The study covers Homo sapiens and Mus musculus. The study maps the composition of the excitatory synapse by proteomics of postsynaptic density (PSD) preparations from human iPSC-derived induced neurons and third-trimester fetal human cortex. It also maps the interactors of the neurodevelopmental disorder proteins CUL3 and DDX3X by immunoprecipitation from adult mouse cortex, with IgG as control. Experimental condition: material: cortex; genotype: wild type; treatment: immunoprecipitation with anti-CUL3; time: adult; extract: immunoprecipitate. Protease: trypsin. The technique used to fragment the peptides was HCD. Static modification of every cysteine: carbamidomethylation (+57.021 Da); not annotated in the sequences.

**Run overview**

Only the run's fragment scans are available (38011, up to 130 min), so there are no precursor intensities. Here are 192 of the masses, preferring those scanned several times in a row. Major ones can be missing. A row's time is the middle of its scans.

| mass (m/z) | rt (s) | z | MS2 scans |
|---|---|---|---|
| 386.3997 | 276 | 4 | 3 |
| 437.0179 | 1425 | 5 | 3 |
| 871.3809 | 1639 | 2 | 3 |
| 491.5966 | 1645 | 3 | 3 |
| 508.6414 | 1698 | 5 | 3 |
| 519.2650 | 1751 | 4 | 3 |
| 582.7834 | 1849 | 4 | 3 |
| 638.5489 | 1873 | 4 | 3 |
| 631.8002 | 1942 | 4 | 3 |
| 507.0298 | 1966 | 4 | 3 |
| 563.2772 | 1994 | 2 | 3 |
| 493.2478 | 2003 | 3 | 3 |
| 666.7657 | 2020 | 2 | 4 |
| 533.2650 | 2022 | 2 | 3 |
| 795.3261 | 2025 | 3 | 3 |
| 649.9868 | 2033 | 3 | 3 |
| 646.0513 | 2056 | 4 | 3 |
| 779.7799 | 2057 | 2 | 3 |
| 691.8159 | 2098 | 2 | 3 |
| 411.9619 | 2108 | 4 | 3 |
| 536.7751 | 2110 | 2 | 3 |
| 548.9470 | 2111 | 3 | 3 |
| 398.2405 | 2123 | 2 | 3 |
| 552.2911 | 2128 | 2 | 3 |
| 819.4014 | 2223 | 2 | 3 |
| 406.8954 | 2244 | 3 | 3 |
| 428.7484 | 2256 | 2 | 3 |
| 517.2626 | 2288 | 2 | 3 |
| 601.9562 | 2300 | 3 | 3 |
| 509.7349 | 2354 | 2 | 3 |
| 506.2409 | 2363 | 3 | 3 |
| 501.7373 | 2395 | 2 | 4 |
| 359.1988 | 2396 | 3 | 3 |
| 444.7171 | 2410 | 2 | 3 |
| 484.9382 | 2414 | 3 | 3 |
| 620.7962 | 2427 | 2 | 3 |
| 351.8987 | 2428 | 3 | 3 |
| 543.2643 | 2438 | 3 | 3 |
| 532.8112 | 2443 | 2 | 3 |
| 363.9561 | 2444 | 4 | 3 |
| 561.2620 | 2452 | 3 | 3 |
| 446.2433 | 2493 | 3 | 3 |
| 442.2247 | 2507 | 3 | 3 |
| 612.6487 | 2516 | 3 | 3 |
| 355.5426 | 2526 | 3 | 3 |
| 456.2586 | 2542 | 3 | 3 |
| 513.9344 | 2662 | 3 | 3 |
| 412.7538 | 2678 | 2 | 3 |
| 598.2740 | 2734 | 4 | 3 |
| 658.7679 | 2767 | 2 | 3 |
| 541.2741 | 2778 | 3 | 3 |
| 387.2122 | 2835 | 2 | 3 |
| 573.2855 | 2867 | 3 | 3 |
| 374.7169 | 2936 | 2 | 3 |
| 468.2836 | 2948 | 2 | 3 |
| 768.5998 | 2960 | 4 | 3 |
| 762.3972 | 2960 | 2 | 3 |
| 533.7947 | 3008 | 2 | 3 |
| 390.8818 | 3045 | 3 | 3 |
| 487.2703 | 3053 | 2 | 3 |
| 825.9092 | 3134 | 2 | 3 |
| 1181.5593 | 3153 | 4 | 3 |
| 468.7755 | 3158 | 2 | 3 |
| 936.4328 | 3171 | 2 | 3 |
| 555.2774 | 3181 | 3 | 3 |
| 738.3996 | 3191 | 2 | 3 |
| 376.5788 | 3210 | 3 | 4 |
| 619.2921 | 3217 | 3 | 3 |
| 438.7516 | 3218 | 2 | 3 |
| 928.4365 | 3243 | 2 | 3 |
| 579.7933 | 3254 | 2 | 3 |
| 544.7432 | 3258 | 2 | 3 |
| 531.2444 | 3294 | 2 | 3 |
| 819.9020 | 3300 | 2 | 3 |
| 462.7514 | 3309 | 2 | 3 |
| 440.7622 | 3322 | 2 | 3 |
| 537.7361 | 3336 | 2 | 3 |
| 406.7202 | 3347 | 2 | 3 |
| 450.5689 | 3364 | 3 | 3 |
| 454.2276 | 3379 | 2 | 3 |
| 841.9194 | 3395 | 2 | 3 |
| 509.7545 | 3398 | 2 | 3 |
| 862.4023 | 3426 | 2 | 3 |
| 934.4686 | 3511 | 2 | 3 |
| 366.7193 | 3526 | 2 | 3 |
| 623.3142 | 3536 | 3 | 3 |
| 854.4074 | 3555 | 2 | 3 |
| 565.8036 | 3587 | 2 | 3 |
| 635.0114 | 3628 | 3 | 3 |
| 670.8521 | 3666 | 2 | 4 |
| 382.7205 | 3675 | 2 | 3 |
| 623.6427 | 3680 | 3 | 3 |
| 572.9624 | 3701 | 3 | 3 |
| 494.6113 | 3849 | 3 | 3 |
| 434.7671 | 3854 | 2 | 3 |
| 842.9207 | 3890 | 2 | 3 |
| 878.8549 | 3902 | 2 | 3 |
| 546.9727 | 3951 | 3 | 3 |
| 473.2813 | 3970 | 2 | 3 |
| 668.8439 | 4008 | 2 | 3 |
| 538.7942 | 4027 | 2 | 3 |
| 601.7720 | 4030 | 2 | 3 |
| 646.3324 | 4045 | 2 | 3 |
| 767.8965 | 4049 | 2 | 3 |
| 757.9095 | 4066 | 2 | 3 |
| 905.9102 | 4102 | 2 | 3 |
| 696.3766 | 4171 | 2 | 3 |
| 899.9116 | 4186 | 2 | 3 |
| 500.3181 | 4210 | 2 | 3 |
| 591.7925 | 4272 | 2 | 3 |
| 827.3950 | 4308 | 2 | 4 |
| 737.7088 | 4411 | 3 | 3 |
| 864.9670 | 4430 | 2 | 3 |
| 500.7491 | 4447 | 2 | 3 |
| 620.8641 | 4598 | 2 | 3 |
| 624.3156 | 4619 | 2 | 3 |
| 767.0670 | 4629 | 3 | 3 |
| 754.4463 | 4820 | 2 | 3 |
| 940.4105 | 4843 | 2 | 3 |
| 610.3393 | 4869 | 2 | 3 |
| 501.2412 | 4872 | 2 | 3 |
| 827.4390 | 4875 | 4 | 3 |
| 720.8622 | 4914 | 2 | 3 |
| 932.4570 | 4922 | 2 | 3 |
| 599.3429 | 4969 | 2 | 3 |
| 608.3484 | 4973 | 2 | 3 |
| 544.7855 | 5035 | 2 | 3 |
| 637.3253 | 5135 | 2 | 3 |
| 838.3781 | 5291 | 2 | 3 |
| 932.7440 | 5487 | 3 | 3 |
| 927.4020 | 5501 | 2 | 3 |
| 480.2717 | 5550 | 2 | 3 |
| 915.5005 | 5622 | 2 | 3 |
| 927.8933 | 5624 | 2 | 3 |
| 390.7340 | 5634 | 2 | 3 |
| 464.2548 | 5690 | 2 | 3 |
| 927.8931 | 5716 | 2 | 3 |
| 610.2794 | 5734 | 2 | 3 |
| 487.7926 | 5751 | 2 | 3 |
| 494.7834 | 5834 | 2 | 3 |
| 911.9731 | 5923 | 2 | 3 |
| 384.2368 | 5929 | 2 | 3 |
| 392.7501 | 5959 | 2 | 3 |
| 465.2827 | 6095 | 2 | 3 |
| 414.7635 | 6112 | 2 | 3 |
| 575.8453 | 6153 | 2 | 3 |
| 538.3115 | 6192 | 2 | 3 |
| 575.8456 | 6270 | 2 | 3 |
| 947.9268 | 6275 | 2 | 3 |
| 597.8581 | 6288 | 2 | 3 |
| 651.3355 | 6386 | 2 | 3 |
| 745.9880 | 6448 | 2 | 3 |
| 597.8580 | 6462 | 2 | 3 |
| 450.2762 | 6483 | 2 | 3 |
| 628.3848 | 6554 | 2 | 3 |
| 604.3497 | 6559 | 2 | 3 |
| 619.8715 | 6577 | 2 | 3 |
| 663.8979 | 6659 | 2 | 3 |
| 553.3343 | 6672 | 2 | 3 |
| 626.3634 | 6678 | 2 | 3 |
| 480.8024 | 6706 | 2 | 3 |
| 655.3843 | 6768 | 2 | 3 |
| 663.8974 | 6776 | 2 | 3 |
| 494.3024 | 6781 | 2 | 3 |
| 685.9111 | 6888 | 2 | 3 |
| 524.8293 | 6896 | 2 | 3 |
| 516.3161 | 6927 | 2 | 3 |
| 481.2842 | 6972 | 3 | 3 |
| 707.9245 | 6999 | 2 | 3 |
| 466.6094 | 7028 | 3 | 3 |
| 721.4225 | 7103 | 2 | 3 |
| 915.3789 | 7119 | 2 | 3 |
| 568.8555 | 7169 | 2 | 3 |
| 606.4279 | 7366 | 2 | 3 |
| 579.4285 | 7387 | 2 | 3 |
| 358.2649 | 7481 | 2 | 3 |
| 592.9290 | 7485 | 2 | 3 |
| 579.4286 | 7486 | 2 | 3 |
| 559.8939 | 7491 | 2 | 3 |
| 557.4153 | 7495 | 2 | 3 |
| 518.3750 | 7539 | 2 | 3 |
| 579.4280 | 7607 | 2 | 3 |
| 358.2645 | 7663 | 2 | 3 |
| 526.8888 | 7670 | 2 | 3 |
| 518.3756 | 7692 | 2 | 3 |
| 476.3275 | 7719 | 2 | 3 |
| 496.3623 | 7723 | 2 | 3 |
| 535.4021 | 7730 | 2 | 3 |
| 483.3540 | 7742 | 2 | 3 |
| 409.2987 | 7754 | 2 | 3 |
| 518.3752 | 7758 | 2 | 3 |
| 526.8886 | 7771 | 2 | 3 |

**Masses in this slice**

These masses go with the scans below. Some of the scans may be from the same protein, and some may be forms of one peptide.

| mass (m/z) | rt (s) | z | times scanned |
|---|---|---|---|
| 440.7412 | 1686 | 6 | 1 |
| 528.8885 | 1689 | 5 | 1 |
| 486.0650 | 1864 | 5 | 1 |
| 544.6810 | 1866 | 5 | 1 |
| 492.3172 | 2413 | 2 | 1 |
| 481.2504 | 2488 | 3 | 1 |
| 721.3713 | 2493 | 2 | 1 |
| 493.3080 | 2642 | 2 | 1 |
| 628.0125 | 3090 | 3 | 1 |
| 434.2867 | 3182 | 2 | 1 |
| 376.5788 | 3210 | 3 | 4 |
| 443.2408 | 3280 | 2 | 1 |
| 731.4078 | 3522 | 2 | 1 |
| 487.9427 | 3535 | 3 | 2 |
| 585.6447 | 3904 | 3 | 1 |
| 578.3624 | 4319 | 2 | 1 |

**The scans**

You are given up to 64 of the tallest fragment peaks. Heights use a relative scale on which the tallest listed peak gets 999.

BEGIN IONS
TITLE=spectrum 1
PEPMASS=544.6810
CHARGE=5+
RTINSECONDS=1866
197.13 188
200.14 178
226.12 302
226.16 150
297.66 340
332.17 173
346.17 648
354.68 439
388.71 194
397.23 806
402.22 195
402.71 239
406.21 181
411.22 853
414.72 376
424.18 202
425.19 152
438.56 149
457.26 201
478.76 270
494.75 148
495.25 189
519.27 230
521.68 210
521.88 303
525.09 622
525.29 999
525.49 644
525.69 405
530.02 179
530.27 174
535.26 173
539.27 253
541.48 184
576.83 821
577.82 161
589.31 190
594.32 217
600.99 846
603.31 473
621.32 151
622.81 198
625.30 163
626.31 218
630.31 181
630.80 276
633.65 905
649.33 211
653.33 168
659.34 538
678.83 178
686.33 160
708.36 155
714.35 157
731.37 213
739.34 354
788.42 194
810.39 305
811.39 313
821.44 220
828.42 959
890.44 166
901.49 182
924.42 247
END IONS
Explained peaks: y5 (603.31) | y6 +Q (731.37) | y7 +P (828.42) | y7++ (414.72) | y8++ +K (478.76) | y10++ +PV (576.83) | y16+++ (633.65) | b4 (457.26) | b5 +H (594.32) | b5++ (297.66) | b6 +N (708.36) | b6++ (354.68) | b7 +I (821.44) | b7++ (411.22) | y6-NH3 (714.35) | y7-NH3 (811.39) | y7-NH3++ (406.21) | y14-H3PO4++ (788.42) | b6-NH3++ (346.17) | b7-H2O++ (402.22) | b7-NH3++ (402.71) | b11-H3PO4++ (622.81) | precursor-H3PO4^5 (525.09) | internal PV (197.13) | internal PQ (226.12) | internal PK (226.16) | precursor-H3PO4^5 13C (525.29) | precursor-H3PO4^5 13C2 (525.49) | precursor-H3PO4^5 13C3 (525.69)
Ranked matches:
#1 GRKDHNIPQES(ph)PKPVKPQGELER, probability 90%
Source protein: Myosin-10 (Myh10, Q5SV64)

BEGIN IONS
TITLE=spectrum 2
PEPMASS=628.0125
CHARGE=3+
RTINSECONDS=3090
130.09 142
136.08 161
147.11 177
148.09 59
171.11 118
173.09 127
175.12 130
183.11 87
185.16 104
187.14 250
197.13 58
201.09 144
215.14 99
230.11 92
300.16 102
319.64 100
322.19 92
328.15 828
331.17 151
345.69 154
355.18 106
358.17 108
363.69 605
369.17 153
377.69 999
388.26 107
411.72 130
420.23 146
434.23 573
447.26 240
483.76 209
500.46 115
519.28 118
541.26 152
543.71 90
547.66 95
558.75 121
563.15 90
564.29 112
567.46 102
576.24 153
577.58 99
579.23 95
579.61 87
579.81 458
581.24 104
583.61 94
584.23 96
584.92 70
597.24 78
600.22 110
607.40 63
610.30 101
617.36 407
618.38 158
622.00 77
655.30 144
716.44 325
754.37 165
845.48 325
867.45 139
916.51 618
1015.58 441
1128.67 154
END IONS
Explained peaks: y1 +K (147.11) | y3 +QL (388.26) | y5 +TQ (617.36) | y6 +V (716.44) | y7 +E (845.48) | y8 +A (916.51) | y9 +V (1015.58) | y10 +L (1128.67) | b4 (541.26) | b5 +N (655.30) | b5++ (328.15) | b6 +V (754.37) | b6++ (377.69) | b7 +L (867.45) | b7++ (434.23) | b8++ +V (483.76) | b9++ +A (519.28) | y1-NH3 (130.09) | b5-NH3++ (319.64) | b6-NH3++ (369.17) | precursor-H2O+++ (622.00) | internal VA (171.11) | internal AE-CO (173.09) | internal AE (201.09) | internal TQ (230.11) | internal VAE (300.16) | internal TQQ (358.17)
Ranked matches:
#1 KM(ox)QHNVLVAEVTQQLK, probability 99%
Source protein: Cullin-3 (Cul3, Q9JLV5)

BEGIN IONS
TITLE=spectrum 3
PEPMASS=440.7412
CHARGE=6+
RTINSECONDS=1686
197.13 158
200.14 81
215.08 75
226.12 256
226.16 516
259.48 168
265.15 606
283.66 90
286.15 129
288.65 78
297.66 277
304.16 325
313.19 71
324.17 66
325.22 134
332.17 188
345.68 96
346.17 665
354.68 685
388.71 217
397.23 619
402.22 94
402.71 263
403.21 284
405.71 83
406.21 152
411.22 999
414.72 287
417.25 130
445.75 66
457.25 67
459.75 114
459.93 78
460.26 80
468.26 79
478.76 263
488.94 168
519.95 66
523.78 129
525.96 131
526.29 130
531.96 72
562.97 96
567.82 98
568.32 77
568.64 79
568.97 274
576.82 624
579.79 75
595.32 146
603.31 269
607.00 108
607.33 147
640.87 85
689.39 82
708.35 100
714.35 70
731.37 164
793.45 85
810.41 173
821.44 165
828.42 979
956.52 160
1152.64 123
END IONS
Compared with scan 1, this peptide measures about 79.97 Da lighter. Shared peaks include scan 1's b7, b7++, y5, y6, y7, y7++, y8++ and y10++. Shifted by that mass, divided by the ion's charge: that scan's y16+++ to 607.00.
Explained peaks: y2 +ER (304.16) | y3 +L (417.25) | y5 +GE (603.31) | y6 +Q (731.37) | y7 +P (828.42) | y7++ (414.72) | y8 +K (956.52) | y8++ (478.76) | y10 +PV (1152.64) | y10++ (576.82) | y11++ +K (640.87) | y12++ +P (689.39) | y12+++ (459.93) | y13+++ +S (488.94) | y14+++ +E (531.96) | y16+++ +PQ (607.00) | b4 (457.25) | b5++ +H (297.66) | b6 +N (708.35) | b6++ (354.68) | b7 +I (821.44) | b7++ (411.22) | b8++ +P (459.75) | b9++ +Q (523.78) | y2-H2O (286.15) | y6-NH3 (714.35) | y7-H2O (810.41) | y7-H2O++ (405.71) | y7-NH3++ (406.21) | y10-H2O++ (567.82) | b5-H2O++ (288.65) | b6-H2O++ (345.68) | b6-NH3++ (346.17) | b7-H2O++ (402.22) | b7-NH3++ (402.71) | b10-NH3++ (579.79) | a7 (793.45) | internal PV (197.13) | internal PQ (226.12) | internal PK (226.16) | internal SPK (313.19) | internal KPV (325.22) | y16+++ 13C (607.33)
Ranked matches:
#1 GRKDHNIPQESPKPVKPQGELER, probability 99%
Source protein: Myosin-10 (Myh10, Q5SV64)

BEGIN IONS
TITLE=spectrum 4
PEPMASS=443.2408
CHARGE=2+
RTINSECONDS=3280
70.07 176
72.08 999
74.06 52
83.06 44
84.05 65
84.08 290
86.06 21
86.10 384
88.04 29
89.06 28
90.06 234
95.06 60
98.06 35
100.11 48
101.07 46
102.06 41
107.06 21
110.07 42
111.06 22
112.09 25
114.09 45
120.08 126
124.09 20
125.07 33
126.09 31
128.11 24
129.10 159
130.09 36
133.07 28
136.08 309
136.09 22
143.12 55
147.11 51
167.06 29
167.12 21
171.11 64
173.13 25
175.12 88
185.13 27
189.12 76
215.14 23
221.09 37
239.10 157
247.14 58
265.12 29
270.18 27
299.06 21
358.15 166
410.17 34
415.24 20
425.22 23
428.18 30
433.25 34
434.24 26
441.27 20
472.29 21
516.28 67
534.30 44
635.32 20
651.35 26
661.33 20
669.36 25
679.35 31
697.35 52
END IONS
Explained peaks: y1 +A (90.06) | y2 +V (189.12) | b1 +(ac)-K (171.11) | b2 +V (270.18) | b4 +YT (534.30) | b5 +Y (697.35) | b3-H2O (415.24) | b4-H2O (516.28) | b5-H2O (679.35) | a1 (143.12) | a5 (669.36) | internal YT (265.12) | internal YTY-H2O (410.17) | internal YTY (428.18) | V immonium (72.08) | T immonium (74.06) | K-NH3 immonium (84.08) | Y immonium (136.08)
Ranked matches:
#1 (ac)-KVYTYVA, probability 70%
Source protein: Cullin-3 (Cul3, Q9JLV5), if the peptide is right

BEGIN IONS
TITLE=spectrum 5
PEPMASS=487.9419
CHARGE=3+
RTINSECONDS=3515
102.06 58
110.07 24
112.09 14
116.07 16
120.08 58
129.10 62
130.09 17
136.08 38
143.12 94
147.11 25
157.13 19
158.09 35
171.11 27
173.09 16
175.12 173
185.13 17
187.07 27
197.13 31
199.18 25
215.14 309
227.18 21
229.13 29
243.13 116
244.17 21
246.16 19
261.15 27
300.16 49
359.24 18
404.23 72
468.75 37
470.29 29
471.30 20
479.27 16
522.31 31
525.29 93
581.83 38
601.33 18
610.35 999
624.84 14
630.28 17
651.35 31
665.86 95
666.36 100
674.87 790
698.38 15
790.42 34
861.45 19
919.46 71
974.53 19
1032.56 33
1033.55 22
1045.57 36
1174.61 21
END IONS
Explained peaks: y1 +R (175.12) | y2 +A (246.16) | y3 +L (359.24) | y4 +Y (522.31) | y5 +E (651.35) | y6++ +R (404.23) | y7++ +E (468.75) | y8++ +I (525.29) | y9++ +L (581.83) | y10++ +G (610.35) | y11++ +E (674.87) | b2 +IE (243.13) | b3 +G (300.16) | y1-NH3 (158.09) | y2-NH3 (229.13) | y6-NH3 (790.42) | y7-NH3 (919.46) | y8-NH3 (1032.56) | y11-H2O++ (665.86) | a2 (215.14) | internal GL-CO (143.12) | internal LA-CO (157.13) | internal GL (171.11) | internal LA (185.13) | internal EG (187.07) | internal LI-CO (199.18) | internal LI (227.18) | E immonium (102.06) | R-NH3 immonium (112.09) | Y immonium (136.08) | y11-H2O++ 13C (666.36)
Ranked matches:
#1 IEGLIEREYLAR, probability 99%
Source protein: Cullin-3 (Cul3, Q9JLV5)

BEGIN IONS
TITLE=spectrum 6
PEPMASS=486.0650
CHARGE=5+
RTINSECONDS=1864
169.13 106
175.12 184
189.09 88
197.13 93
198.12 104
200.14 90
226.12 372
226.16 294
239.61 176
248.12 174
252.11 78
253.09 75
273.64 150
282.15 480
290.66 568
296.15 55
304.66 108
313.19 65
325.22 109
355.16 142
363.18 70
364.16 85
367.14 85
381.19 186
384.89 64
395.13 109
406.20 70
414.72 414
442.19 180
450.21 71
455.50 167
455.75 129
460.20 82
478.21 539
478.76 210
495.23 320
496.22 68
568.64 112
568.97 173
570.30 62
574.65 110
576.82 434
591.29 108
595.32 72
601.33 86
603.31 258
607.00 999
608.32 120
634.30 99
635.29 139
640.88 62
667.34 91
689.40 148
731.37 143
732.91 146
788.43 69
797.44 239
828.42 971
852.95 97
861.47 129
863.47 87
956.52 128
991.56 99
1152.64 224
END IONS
Relative to scan 3, this peptide measures about 213.11 Da lighter. Shared peaks include that scan's y7++, y8, y8++, y10, y10++, y11++, y12++ and y16+++. Shifted by that mass, divided by the ion's charge: that scan's b6 to 495.23 (b4 here), b6++ to 248.12 (b4++ here), b7 to 608.32 (b5 here), b7++ to 304.66 (b5++ here).
Explained peaks: y1 +R (175.12) | y5 (603.31) | y6 +Q (731.37) | y7 +P (828.42) | y7++ (414.72) | y8 +K (956.52) | y8++ (478.76) | y10 +PV (1152.64) | y10++ (576.82) | y10+++ (384.89) | y11++ +K (640.88) | y12++ +P (689.40) | y13++ +S (732.91) | y14++ +E (797.44) | y15++ +Q (861.47) | y15+++ (574.65) | y16+++ +P (607.00) | b3 +KDH (381.19) | b4 +N (495.23) | b4++ (248.12) | b5 +I (608.32) | b5++ (304.66) | y7-NH3++ (406.20) | y14-H2O++ (788.43) | y15-NH3++ (852.95) | b2-H2O (226.12) | b3-H2O (363.18) | b3-NH3 (364.16) | b4-NH3 (478.21) | b4-NH3++ (239.61) | b5-NH3 (591.29) | b5-NH3++ (296.15) | internal PV-CO (169.13) | internal PV (197.13) | internal PK (226.16) | internal HN (252.11) | internal DH (253.09) | internal SPK (313.19) | internal KPV (325.22) | internal PQE (355.16) | internal DHN (367.14) | internal PQES (442.19) | internal PQESPK (667.34)
Ranked matches:
#1 KDHNIPQESPKPVKPQGELER, probability 99%
Source protein: Myosin-10 (Myh10, Q5SV64)

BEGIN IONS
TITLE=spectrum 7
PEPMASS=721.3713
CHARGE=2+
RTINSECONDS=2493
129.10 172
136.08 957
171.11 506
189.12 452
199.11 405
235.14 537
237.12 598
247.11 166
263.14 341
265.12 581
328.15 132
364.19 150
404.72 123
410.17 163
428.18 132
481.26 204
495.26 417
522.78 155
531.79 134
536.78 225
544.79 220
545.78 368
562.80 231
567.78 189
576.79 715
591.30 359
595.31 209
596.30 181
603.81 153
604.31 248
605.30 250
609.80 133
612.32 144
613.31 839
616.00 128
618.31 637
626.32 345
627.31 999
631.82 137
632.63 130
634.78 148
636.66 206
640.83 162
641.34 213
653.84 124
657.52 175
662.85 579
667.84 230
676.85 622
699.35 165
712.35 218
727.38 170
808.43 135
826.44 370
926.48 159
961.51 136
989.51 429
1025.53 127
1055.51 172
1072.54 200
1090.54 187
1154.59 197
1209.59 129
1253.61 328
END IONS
Explained peaks: y2 +VA (189.12) | b2 +TP (199.11) | b3 +E (328.15) | b6 +DRK (727.38) | b6++ (364.19) | b7 +V (826.44) | b8 +Y (989.51) | b8++ (495.26) | b9 +T (1090.54) | b9++ (545.78) | b10 +Y (1253.61) | b10++ (627.31) | b11++ +V (676.85) | y10-H2O++ (613.31) | b7-H2O (808.43) | b7-H2O++ (404.72) | b9-H2O (1072.54) | b9-H2O++ (536.78) | b10-H2O++ (618.31) | b11-H2O++ (667.84) | a2 (171.11) | a8 (961.51) | internal VY-CO (235.14) | internal YT-CO (237.12) | internal YT-H2O (247.11) | internal VY (263.14) | internal YT (265.12) | internal YTY-H2O (410.17) | internal YTY (428.18) | Y immonium (136.08)
Ranked matches:
#1 TPEDRKVYTYVA, probability 99%
Source protein: Cullin-3 (Cul3, Q9JLV5)

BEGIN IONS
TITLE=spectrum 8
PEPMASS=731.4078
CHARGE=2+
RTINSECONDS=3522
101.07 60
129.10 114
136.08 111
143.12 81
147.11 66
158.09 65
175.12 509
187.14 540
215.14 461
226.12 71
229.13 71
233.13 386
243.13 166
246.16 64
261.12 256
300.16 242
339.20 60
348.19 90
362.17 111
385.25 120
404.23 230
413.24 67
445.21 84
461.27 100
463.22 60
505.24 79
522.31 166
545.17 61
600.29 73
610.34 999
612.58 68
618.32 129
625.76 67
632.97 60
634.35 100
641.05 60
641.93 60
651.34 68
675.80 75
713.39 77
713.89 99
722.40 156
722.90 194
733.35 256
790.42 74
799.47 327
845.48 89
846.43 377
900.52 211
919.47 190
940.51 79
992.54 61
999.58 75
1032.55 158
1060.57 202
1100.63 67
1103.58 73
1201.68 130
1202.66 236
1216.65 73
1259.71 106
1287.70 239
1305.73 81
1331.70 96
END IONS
Same neutral mass as scan 5, at another charge and at about the same time. Shared peaks include that scan's b2, b3, y1, y2, y4, y5, y6++ and y10++.
Explained peaks: y1 +R (175.12) | y2 +A (246.16) | y4 +YL (522.31) | y5 +E (651.34) | y6++ +R (404.23) | y10++ (610.34) | b2 +IE (243.13) | b3 +G (300.16) | b4 +L (413.24) | b8 (940.51) | b9 +Y (1103.58) | b10 +L (1216.65) | b11 +A (1287.70) | y1-NH3 (158.09) | y2-NH3 (229.13) | y6-NH3 (790.42) | y7-NH3 (919.47) | y8-NH3 (1032.55) | y10-H2O (1201.68) | y10-NH3 (1202.66) | y11-NH3 (1331.70) | a2 (215.14) | a4 (385.25) | precursor-H2O++ (722.40) | precursor-NH3++ (722.90) | internal YLA (348.19) | Y immonium (136.08)
Ranked matches:
#1 IEGLIEREYLAR, probability 99%
Source protein: Cullin-3 (Cul3, Q9JLV5)

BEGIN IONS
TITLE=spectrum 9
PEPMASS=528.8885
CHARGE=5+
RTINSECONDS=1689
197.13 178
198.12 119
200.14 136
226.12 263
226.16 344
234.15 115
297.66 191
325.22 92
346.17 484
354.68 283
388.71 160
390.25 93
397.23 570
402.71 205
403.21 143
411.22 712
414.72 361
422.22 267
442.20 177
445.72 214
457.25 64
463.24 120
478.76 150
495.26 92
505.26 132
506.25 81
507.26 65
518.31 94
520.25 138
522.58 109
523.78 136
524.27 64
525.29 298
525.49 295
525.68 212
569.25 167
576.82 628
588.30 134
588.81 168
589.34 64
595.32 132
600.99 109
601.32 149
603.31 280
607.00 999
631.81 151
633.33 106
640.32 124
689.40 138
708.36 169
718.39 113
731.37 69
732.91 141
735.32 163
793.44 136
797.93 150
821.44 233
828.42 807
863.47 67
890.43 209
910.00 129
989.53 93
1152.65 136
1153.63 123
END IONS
Explained peaks: y5 (603.31) | y6 +Q (731.37) | y7 +P (828.42) | y7++ (414.72) | y8++ +K (478.76) | y10 +PV (1152.65) | y10++ (576.82) | y12++ +PK (689.40) | y13++ +S (732.91) | y16++ +PQE (910.00) | y16+++ (607.00) | b4 (457.25) | b5++ +H (297.66) | b6 +N (708.36) | b6++ (354.68) | b7 +I (821.44) | b7++ (411.22) | b9++ +PQ (523.78) | b10++ +E (588.30) | b11++ +S (631.81) | b6-NH3++ (346.17) | b7-NH3++ (402.71) | precursor-NH3^5 (525.29) | internal PV (197.13) | internal PQ-CO (198.12) | internal PQ (226.12) | internal PK (226.16) | internal PQES (442.20) | precursor-NH3^5 13C (525.49) | precursor-NH3^5 13C2 (525.68) | b10++ 13C (588.81)
Ranked matches:
#1 GRKDHNIPQESPKPVKPQGELER isolated at M+1, probability 99%
Source protein: Myosin-10 (Myh10, Q5SV64)

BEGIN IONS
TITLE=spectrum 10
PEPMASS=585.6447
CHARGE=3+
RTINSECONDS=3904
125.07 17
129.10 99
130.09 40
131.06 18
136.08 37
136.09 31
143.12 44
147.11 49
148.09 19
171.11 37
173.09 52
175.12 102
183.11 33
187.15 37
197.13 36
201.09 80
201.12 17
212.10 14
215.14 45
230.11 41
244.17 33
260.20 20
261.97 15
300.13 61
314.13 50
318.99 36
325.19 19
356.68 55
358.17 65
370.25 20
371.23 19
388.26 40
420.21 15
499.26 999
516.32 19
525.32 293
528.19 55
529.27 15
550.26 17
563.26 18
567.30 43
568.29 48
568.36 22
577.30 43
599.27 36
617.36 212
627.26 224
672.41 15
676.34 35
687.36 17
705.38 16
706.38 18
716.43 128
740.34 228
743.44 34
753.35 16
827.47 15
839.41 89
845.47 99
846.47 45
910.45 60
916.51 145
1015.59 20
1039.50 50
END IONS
Compared with scan 2, the neutral mass is about 127.10 Da lighter. Recurring here: scan 2's y1, y3, y5, y6, y7, y8 and y9. Moved by the same mass, divided by the ion's charge: scan 2's b5 to 528.19 (b4 here), b6 to 627.26 (b5 here), b6++ to 314.13 (b5++ here), b7 to 740.34 (b6 here), b8++ to 420.21 (b7++ here).
Explained peaks: y1 +K (147.11) | y2 +L (260.20) | y3 +Q (388.26) | y4 +Q (516.32) | y5 +T (617.36) | y6 +V (716.43) | y7 +E (845.47) | y8 +A (916.51) | y9 +V (1015.59) | b4 (528.19) | b5 +V (627.26) | b5++ (314.13) | b6 +L (740.34) | b7 +V (839.41) | b7++ (420.21) | b8 +A (910.45) | b9 +E (1039.50) | y1-H2O (129.10) | y1-NH3 (130.09) | y3-H2O (370.25) | y3-NH3 (371.23) | y7-H2O (827.47) | b5-CH4SO (563.26) | b6-CH4SO (676.34) | a5 (599.27) | internal TQQ (358.17)
Ranked matches:
#1 M(ox)Q(deam)HNVLVAEVTQQLK, probability 50%
#2 M(ox)QHN(deam)VLVAEVTQQLK, probability 45%
Positional isomers that this scan does not fully resolve.
Source protein: Cullin-3 (Cul3, Q9JLV5)

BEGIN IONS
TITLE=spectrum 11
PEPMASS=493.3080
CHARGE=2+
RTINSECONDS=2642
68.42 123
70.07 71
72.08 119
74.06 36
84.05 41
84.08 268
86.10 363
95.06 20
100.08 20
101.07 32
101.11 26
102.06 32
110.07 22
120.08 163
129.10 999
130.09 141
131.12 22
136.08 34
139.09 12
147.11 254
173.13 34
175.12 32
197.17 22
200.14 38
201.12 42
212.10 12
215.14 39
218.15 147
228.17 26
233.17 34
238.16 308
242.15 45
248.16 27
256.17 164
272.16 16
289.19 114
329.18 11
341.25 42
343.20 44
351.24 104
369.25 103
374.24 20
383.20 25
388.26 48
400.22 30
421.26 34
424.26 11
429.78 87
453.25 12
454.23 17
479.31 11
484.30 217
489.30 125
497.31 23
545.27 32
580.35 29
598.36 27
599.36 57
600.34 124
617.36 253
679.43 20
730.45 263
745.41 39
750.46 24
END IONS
Explained peaks: y1 +K (147.11) | y2 +A (218.15) | y3 +A (289.19) | y4 +V (388.26) | y5 +T (489.30) | y6 +Q (617.36) | y7 +I (730.45) | y8++ +K (429.78) | b2 +(fo)-VK (256.17) | b3 +I (369.25) | b4 +Q (497.31) | y1-H2O (129.10) | y1-NH3 (130.09) | y2-H2O (200.14) | y2-NH3 (201.12) | y3-NH3 (272.16) | y6-H2O (599.36) | y6-NH3 (600.34) | y8-NH3++ (421.26) | b2-H2O (238.16) | b3-H2O (351.24) | b7-H2O (750.46) | a1 (100.08) | a2 (228.17) | a3 (341.25) | precursor-H2O++ (484.30) | internal IQ (242.15) | internal QTV (329.18) | internal IQT (343.20) | V immonium (72.08) | T immonium (74.06) | Q-NH3 immonium (84.05) | K-NH3 immonium (84.08) | L/I immonium (86.10) | Q immonium (101.07) | K immonium (101.11)
Ranked matches:
#1 (fo)-VKIQTVAAK, probability 90%
Source protein: Cullin-3 (Cul3, Q9JLV5)

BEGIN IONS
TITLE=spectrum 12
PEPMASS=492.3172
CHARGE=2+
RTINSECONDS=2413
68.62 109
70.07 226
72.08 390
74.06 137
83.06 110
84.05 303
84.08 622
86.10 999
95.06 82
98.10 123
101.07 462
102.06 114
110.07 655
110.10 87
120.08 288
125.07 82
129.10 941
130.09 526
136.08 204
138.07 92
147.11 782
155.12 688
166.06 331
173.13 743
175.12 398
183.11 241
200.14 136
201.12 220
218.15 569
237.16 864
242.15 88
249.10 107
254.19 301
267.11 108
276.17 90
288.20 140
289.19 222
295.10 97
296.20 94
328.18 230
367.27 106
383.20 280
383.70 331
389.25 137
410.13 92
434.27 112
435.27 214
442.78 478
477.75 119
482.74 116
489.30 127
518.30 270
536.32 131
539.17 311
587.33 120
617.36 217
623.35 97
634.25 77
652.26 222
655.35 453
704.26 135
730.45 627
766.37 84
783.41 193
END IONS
Against scan 11, this peptide measures about 1.98 Da lighter. Recurring here: that scan's y1, y2, y3, y5, y6 and y7. Moved by the same mass: scan 11's b2 to 254.19, b3 to 367.27.
Explained peaks: y1 +K (147.11) | y2 +A (218.15) | y3 +A (289.19) | y5 +TV (489.30) | y6 +Q (617.36) | y7 +I (730.45) | b2 +(+26)-VK (254.19) | b3 +I (367.27) | y1-H2O (129.10) | y1-NH3 (130.09) | y2-H2O (200.14) | y2-NH3 (201.12) | b2-NH3 (237.16) | a1 (98.10) | internal VAA (242.15) | V immonium (72.08) | T immonium (74.06) | Q-NH3 immonium (84.05) | K-NH3 immonium (84.08) | L/I immonium (86.10) | Q immonium (101.07)
Ranked matches:
#1 (+26)-VKIQTVAAK, probability 80%
Source protein: Cullin-3 (Cul3, Q9JLV5), if the peptide is right

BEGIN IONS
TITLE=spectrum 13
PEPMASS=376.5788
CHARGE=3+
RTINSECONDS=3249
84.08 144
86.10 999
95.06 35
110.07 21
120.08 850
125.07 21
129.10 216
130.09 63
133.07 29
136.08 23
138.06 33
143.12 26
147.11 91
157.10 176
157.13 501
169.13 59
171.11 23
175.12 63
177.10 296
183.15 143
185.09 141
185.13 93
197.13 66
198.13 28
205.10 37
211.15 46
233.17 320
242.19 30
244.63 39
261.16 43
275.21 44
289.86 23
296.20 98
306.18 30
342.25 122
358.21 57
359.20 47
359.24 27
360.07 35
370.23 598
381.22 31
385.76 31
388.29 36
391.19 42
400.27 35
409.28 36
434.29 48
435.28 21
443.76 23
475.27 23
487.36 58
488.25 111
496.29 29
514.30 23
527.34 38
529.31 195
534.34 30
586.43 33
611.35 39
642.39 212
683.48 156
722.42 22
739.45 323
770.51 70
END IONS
Explained peaks: y1 +K (147.11) | y2 +K (275.21) | y3 +I (388.29) | y4 +V (487.36) | y5 +V (586.43) | y6 +P (683.48) | y6++ (342.25) | y7 +S (770.51) | y7++ (385.76) | y8++ +P (434.29) | y8+++ (289.86) | b2 +FL (261.16) | b3 +P (358.21) | y1-H2O (129.10) | y1-NH3 (130.09) | b7-H2O (722.42) | a2 (233.17) | internal PS-CO (157.10) | internal PV-CO (169.13) | internal LP-CO (183.15) | internal PS (185.09) | internal PV (197.13) | internal LP (211.15) | internal IK (242.19) | internal PVV (296.20) | internal PSPV (381.22) | internal PVVI (409.28) | K-NH3 immonium (84.08) | L/I immonium (86.10) | F immonium (120.08)
Ranked matches:
#1 FLPSPVVIKK, probability 99%
Source protein: Cullin-3 (Cul3, Q9JLV5)

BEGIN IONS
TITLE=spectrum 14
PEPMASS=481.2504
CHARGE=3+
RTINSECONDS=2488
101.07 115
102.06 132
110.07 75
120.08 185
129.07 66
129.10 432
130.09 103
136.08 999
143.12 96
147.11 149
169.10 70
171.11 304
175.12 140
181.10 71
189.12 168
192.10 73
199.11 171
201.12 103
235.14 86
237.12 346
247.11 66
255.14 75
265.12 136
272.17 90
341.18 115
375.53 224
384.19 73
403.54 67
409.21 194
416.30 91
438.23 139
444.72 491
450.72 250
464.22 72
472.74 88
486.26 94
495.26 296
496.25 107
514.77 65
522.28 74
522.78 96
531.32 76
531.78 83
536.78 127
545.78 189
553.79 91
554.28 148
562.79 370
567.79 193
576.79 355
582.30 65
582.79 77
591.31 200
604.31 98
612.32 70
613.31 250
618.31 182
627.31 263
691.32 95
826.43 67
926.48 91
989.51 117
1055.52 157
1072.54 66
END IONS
The same neutral mass as scan 7, in a different charge state and at about the same time. Recurring here: scan 7's b2, b8, b8++, b9++, b10++ and y2.
Explained peaks: y2 +VA (189.12) | b2 +TP (199.11) | b8 (989.51) | b8++ (495.26) | b9++ +T (545.78) | b10++ +Y (627.31) | y10-H2O++ (613.31) | b2-H2O (181.10) | b8-H2O++ (486.26) | b9-H2O (1072.54) | b9-H2O++ (536.78) | b10-H2O++ (618.31) | a2 (171.11) | E immonium (102.06) | Y immonium (136.08)
Ranked matches:
#1 TPEDRKVYTYVA, probability 90%
Source protein: Cullin-3 (Cul3, Q9JLV5)

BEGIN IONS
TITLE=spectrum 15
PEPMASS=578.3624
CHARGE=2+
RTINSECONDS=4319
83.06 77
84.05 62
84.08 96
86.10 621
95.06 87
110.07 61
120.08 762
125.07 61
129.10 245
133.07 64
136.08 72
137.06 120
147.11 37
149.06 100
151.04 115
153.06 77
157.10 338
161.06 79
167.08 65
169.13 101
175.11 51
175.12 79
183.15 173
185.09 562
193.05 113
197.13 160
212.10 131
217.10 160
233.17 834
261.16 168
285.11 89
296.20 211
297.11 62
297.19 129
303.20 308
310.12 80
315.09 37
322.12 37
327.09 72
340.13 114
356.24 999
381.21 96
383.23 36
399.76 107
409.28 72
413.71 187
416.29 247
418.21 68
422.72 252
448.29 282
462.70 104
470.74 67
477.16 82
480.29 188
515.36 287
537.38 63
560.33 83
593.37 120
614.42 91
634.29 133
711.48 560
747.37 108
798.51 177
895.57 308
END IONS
Relative to scan 13, this peptide measures about 28.00 Da heavier. Shared peaks include scan 13's b2 and y1. Moved by the same mass: that scan's y2 to 303.20, y3 to 416.29, y4 to 515.36, y5 to 614.42, y6 to 711.48.
Explained peaks: y1 +K (147.11) | y2 +K(fo) (303.20) | y3 +I (416.29) | y4 +V (515.36) | y5 +V (614.42) | y6 +P (711.48) | y6++ (356.24) | y7 +S (798.51) | y7++ (399.76) | y8 +P (895.57) | y8++ (448.29) | b2 +FL (261.16) | y1-H2O (129.10) | a2 (233.17) | internal PS-CO (157.10) | internal PS-H2O (167.08) | internal PV-CO (169.13) | internal PS (185.09) | internal PV (197.13) | internal PVV (296.20) | internal PSPV (381.21) | internal SPVV (383.23) | internal PVVI (409.28) | internal PSPVV (480.29) | internal PSPVVI (593.37) | K-NH3 immonium (84.08) | L/I immonium (86.10) | F immonium (120.08)
Ranked matches:
#1 FLPSPVVIK(fo)K, probability 55%
#2 FLPSPVVIKK(fo), probability 30%
Positional isomers that this scan does not fully resolve.
Source protein: Cullin-3 (Cul3, Q9JLV5)

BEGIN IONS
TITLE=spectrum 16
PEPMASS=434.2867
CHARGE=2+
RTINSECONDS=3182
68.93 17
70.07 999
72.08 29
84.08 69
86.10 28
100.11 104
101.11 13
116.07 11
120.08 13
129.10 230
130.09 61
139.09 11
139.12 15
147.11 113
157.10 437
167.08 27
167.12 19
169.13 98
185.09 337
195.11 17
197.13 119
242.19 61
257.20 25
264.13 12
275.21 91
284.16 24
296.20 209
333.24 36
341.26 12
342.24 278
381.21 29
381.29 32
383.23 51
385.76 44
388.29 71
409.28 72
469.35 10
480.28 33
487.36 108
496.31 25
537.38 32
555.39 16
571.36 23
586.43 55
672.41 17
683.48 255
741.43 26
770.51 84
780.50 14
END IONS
Against scan 13, the neutral mass is about 260.16 Da lighter. Shared peaks include scan 13's y2, y3, y4, y5, y6, y6++, y7 and y7++.
Explained peaks: y1 +K (147.11) | y2 +K (275.21) | y3 +I (388.29) | y4 +V (487.36) | y5 +V (586.43) | y6 +P (683.48) | y6++ (342.24) | y7 +S (770.51) | y7++ (385.76) | b2 +PS (185.09) | b4 +PV (381.21) | b5 +V (480.28) | y1-H2O (129.10) | y1-NH3 (130.09) | y2-H2O (257.20) | y4-H2O (469.35) | b2-H2O (167.08) | b3-H2O (264.13) | a2 (157.10) | internal PV-CO (169.13) | internal PV (197.13) | internal IK (242.19) | internal SPV (284.16) | internal PVV (296.20) | internal VIK (341.26) | internal SPVV (383.23) | internal PVVI (409.28) | internal PVVIK (537.38) | P immonium (70.07) | V immonium (72.08) | K-NH3 immonium (84.08) | L/I immonium (86.10) | K immonium (101.11)
Ranked matches:
#1 PSPVVIKK, probability 99%
Source protein: Cullin-3 (Cul3, Q9JLV5)

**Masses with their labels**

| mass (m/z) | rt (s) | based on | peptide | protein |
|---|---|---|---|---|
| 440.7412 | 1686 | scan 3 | GRKDHNIPQESPKPVKPQGELER | Myh10 |
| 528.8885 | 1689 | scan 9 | GRKDHNIPQESPKPVKPQGELER isolated at M+1 | Myh10 |
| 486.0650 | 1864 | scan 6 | KDHNIPQESPKPVKPQGELER | Myh10 |
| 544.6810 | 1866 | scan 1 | GRKDHNIPQES(ph)PKPVKPQGELER | Myh10 |
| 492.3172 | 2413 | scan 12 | (+26)-VKIQTVAAK (uncertain) | Cul3, if the peptide is right |
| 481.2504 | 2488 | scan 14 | TPEDRKVYTYVA | Cul3 |
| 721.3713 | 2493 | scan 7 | TPEDRKVYTYVA | Cul3 |
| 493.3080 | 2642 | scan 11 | (fo)-VKIQTVAAK | Cul3 |
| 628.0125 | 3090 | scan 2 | KM(ox)QHNVLVAEVTQQLK | Cul3 |
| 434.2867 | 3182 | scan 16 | PSPVVIKK | Cul3 |
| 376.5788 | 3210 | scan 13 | FLPSPVVIKK | Cul3 |
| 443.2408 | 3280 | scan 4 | (ac)-KVYTYVA (uncertain) | Cul3, if the peptide is right |
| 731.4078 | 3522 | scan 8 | IEGLIEREYLAR | Cul3 |
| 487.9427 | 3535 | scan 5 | IEGLIEREYLAR | Cul3 |
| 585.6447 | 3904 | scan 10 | M(ox)Q(deam)HNVLVAEVTQQLK (site uncertain) | Cul3 |
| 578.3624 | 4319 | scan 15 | FLPSPVVIK(fo)K (site uncertain) | Cul3 |

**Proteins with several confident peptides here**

- Scans 1, 3, 6 and 9: 2 peptides of Myosin-10 (Myh10, Q5SV64). These scans cover residues 204-226 of its 2007 residues.
- Scans 2, 5, 7, 8, 10, 11, 13, 14, 15 and 16: 7 peptides of Cullin-3 (Cul3, Q9JLV5). These scans cover residues 672-680, 716-731, 734-743 and 745-768 of its 768 residues. Scans 4 and 12 may belong here too.